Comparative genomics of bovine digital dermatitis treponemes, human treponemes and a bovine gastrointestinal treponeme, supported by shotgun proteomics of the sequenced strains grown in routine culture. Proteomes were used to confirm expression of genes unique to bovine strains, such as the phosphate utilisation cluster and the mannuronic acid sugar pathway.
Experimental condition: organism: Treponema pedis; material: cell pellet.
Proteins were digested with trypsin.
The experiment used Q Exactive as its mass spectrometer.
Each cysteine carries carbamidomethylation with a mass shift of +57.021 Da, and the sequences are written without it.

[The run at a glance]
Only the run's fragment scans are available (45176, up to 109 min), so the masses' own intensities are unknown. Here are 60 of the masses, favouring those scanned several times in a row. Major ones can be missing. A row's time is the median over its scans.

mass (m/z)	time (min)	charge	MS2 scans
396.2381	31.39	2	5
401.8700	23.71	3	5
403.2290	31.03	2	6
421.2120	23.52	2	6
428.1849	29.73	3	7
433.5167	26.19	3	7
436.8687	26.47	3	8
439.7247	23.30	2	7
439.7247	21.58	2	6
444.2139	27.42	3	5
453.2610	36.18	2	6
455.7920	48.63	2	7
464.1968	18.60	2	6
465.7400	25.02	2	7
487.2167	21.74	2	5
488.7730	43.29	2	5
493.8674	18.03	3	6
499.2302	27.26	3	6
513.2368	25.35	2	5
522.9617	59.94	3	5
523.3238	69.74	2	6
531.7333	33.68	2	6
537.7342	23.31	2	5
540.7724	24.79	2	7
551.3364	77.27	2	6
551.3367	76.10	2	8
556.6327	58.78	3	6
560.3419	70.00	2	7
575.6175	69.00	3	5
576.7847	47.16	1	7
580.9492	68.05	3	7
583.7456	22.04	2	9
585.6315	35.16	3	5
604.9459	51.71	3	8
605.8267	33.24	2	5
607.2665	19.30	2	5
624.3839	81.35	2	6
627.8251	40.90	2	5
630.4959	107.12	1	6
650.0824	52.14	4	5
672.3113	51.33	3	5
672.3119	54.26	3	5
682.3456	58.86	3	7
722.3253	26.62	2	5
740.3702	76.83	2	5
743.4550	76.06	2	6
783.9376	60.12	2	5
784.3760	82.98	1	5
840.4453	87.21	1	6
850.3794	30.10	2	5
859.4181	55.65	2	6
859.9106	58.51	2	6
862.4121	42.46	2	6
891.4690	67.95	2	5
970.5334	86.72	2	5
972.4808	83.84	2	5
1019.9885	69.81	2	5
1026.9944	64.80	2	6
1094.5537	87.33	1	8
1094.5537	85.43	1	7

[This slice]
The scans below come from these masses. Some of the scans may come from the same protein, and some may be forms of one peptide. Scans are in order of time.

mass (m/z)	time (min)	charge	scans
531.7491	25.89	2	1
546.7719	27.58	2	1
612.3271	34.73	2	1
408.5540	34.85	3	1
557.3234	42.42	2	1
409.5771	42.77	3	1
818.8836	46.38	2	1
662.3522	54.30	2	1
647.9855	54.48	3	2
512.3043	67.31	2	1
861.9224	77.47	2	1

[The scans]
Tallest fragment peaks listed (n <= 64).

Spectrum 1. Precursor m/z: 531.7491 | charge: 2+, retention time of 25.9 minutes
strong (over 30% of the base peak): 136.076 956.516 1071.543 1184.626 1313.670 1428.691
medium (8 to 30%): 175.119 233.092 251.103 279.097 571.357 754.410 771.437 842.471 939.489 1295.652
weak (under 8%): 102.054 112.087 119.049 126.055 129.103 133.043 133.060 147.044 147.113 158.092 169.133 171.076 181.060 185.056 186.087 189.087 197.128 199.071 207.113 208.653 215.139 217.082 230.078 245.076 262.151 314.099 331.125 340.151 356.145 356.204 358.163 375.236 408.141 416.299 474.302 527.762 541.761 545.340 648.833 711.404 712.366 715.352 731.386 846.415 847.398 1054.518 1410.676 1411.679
Best candidate: unidentified

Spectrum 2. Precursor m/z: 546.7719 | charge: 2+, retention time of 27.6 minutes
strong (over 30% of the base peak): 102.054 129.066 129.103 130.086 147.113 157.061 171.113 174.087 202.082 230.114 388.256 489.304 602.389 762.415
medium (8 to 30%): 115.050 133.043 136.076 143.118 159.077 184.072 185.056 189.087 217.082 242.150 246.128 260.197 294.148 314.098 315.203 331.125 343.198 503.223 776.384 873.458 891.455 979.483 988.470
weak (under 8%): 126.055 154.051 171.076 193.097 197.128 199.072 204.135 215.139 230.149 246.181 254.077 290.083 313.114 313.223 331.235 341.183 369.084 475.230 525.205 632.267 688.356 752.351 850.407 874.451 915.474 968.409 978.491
Best candidate: NSECLTGAIK (confidence 0.99)
Source protein: thymidine phosphorylase (pdp, S6A0K3, Treponema pedis)
Labelled peaks:
ion	m/z
y1-H2O	129.103
y7	762.415
y1	147.113
y5	489.304
a2	174.087
y4	388.256
immonium E	102.054
int. GA	129.066
y6	602.389
b2	202.082
y1-NH3	130.086
int. TGA	230.114
immonium C(cam)	133.043
y2	260.197
int. GAI	242.150
y8	891.455
int. LTGA	343.198
int. SE-CO	189.087
b2-NH3	185.056
b2-H2O	184.072
int. TG	159.077
int. SE	217.082
b3	331.125
y8-H2O	873.458
b3-NH3	314.098
y9	978.491
y3	331.235
b3-H2O	313.114
int. SE-H2O	199.072
int. EC	290.083
y3-H2O	313.223
int. LT	215.139
int. LT-H2O	197.128

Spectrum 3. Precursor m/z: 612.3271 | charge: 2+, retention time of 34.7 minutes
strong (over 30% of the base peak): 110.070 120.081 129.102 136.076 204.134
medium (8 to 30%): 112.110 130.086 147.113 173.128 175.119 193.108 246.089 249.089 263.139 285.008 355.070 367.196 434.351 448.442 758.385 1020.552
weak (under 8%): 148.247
Best candidate: KGDVIMNVYGK (confidence 0.90)
Source protein: thymidine phosphorylase (pdp, S6A0K3, Treponema pedis)
Labelled peaks:
ion	m/z
y1-H2O	129.102
immonium Y	136.076
y2	204.134
y1	147.113
y3	367.196
y1-NH3	130.086
b7	758.385

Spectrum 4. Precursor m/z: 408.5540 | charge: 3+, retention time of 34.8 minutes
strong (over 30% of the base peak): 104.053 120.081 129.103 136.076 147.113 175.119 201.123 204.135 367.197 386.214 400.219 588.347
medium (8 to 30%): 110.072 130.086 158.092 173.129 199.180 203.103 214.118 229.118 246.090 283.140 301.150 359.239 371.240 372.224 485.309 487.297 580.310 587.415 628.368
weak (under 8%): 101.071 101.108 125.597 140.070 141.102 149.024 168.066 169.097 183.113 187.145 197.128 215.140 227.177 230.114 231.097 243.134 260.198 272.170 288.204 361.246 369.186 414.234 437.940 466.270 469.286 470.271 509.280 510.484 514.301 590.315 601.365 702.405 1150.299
The same neutral mass as scan 3, at another charge and at about the same time. Recurring here: scan 3's y1, y2 and y3.
Best candidate: KGDVIMNVYGK (confidence 0.99)
Source protein: thymidine phosphorylase (pdp, S6A0K3, Treponema pedis)
Labelled peaks:
ion	m/z
y1-H2O	129.103
immonium M	104.053
y3	367.197
b4	400.219
y2	204.135
y1	147.113
immonium Y	136.076
y1-NH3	130.086
a4	372.224
b3	301.150
y5	580.310
b3-H2O	283.140
y4	466.270
b2-NH3	169.097
a1	101.108

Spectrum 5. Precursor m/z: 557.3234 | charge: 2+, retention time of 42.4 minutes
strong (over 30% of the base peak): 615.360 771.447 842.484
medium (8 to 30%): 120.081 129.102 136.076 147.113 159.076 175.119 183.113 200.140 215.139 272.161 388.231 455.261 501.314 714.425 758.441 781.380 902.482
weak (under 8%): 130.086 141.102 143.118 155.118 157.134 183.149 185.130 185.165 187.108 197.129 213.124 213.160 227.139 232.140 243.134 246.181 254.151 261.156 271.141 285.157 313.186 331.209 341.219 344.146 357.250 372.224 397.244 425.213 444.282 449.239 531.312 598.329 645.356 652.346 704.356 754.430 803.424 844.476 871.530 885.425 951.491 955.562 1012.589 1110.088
Best candidate: TGLAGVNLGVGR (confidence 0.99)
Source protein: thymidine phosphorylase (pdp, S6A0K3, Treponema pedis)
Labelled peaks:
ion	m/z
y9	842.484
y8	771.447
y6	615.360
y4	388.231
b3	272.161
b2	159.076
y7	714.425
y1	175.119
y5	501.314
int. LAGV	341.219
y6-NH3	598.329
y2	232.140
int. GVN	271.141
int. LA	185.130
y3	331.209
int. LA-CO	157.134
b3-H2O	254.151
y11	1012.589
y10	955.562
int. NLG	285.157
Probable second peptide in the scan: YGIENLYSR [z=2] - y3 425.213, y5 652.346, y6 781.380, y8 951.491

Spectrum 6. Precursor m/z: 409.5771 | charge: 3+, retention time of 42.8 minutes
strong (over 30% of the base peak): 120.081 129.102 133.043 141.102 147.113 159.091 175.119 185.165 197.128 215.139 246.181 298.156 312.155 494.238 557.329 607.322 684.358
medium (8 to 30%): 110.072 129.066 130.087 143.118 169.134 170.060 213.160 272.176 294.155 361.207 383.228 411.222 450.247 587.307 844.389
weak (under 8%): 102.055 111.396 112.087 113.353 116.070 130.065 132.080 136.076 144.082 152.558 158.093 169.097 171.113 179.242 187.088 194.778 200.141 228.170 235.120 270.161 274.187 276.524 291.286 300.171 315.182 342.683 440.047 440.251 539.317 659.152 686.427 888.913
Best candidate: EILWKPVDVK (confidence 0.80)
Labelled peaks:
ion	m/z
y1-H2O	129.102
y5	557.329
immonium W	159.091
y2	246.181
int. PVD	312.155
y1	147.113
a2	215.139
y1-NH3	130.087
y3	361.207
int. PVDV	411.222
int. KPVD	440.251
y5-H2O	539.317
y5-H2O++	270.161
y2-H2O	228.170
a1	102.055
Probable second peptide in the scan: VLGLCPHFQR [z=3] - y1 175.119, b2 213.160, y3 450.247, y4 587.307, y5 684.358, y6 844.389

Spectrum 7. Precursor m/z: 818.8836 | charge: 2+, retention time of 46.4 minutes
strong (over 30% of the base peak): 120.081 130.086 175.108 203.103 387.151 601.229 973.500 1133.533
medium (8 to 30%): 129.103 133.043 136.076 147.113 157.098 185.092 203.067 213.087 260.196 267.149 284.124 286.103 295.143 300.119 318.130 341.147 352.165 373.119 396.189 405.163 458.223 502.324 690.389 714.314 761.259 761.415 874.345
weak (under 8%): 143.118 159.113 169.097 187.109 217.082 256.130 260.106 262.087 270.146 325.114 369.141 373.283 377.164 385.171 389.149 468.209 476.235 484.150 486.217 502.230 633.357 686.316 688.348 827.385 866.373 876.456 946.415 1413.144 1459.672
Best candidate: TTDSVCPDAGMEILK (confidence 0.99)
Source protein: thymidine phosphorylase (pdp, S6A0K3, Treponema pedis)
Labelled peaks:
ion	m/z
y9	973.500
b4-H2O	387.151
y10	1133.533
int. PDAGME	601.229
y1-NH3	130.086
b2	203.103
a2	175.108
immonium C(cam)	133.043
y7	761.415
b2-H2O	185.092
int. PDA	284.124
y1	147.113
y2	260.196
b3	318.130
b3-H2O	300.119
b4	405.163
y6	690.389
y1-H2O	129.103
int. CPD	373.119
int. PDAG	341.147
int. DS	203.067
y4	502.324
int. PD	213.087
int. SV-H2O	169.097
int. AGME	389.149
int. SV-CO	159.113
y8	876.456
y3	373.283
b5-H2O	486.217
int. VC	260.106
int. TD	217.082
y5	633.357
a4	377.164
int. SV	187.109

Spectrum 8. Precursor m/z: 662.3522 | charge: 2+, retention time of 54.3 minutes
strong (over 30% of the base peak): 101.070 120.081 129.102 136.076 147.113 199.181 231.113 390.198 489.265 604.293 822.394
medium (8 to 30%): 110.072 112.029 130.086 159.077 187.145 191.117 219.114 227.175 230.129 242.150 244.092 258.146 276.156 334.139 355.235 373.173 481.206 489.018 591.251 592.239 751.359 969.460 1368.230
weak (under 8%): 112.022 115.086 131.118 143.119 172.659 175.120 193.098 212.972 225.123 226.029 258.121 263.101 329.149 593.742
Best candidate: unidentified

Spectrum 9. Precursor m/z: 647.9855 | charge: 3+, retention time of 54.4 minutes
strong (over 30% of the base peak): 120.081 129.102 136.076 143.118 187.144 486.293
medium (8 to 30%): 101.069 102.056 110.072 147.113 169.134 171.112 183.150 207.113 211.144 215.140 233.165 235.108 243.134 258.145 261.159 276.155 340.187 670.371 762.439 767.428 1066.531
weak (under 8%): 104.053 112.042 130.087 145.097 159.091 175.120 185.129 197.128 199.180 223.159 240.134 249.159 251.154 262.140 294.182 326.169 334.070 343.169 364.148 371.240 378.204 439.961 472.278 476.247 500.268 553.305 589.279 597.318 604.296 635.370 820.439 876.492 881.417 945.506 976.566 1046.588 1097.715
Best candidate: AYELFMQNVELQGGNTK (confidence 0.90)
Source protein: thymidine phosphorylase (pdp, S6A0K3, Treponema pedis)
Labelled peaks:
ion	m/z
y1-H2O	129.102
immonium Y	136.076
immonium F	120.081
y1	147.113
a2	207.113
b2	235.108
immonium E	102.056
y1-NH3	130.087
y5	476.247
y9	945.506
y6	604.296
immonium M	104.053
b3	364.148
Probable second peptide in the scan: AVLEKEPPVTIYLPLEK [z=3] - b2 171.112, y2 276.155, y4 486.293, y6 762.439, b7 767.428, y8 976.566

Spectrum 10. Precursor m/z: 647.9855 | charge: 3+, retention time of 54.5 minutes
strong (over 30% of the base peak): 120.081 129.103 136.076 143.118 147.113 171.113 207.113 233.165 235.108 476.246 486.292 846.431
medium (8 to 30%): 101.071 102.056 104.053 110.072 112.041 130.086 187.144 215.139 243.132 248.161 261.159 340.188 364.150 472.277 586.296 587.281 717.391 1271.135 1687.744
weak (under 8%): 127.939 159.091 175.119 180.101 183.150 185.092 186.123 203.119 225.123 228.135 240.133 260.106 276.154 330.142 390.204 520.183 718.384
The same precursor as scan 9 and at about the same time. Recurring here: scan 9's b2, b3, y1 and y5.
Best candidate: AYELFMQNVELQGGNTK (confidence 0.90)
Source protein: thymidine phosphorylase (pdp, S6A0K3, Treponema pedis)
Labelled peaks:
ion	m/z
immonium Y	136.076
a2	207.113
immonium F	120.081
b2	235.108
y5	476.246
y1-H2O	129.103
y8	846.431
int. LF-CO	233.165
y1	147.113
y7	717.391
b3	364.150
immonium E	102.056
int. EL-CO	215.139
int. LF	261.159
y6-NH3	587.281
immonium Q	101.071
immonium M	104.053
int. EL	243.132
y1-NH3	130.086
y6-H2O	586.296
y2	248.161
int. MQ	260.106
int. ELF	390.204
int. GGNT	330.142
int. EL-H2O	225.123

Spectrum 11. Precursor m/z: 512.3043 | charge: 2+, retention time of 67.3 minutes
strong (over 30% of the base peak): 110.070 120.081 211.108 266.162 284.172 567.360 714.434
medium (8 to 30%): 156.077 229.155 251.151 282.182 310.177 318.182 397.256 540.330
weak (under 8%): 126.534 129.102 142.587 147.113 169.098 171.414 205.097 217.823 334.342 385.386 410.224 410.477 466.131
Best candidate: no reliable match

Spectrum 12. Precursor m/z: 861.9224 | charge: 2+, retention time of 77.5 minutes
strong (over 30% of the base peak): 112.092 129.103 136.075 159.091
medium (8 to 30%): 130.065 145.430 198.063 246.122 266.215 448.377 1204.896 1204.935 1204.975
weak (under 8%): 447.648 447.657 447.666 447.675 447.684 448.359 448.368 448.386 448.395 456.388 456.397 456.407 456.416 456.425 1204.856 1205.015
Best candidate: no reliable match

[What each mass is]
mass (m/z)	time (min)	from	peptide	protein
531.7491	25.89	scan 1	not assigned	-
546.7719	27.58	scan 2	NSECLTGAIK	pdp
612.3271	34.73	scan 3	KGDVIMNVYGK	pdp
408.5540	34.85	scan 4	KGDVIMNVYGK	pdp
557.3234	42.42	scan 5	TGLAGVNLGVGR	pdp
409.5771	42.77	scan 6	EILWKPVDVK (uncertain)	-
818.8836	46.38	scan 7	TTDSVCPDAGMEILK	pdp
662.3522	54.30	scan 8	not assigned	-
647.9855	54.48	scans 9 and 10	AYELFMQNVELQGGNTK	pdp
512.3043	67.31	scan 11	not assigned	-
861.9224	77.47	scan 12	not assigned	-

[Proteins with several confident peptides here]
- Scans 2, 3, 4, 5, 7, 9 and 10: 5 peptides of thymidine phosphorylase (pdp, S6A0K3, Treponema pedis). These scans cover residues 310-326, 359-370, 373-387 and 395-415 of its 441 residues.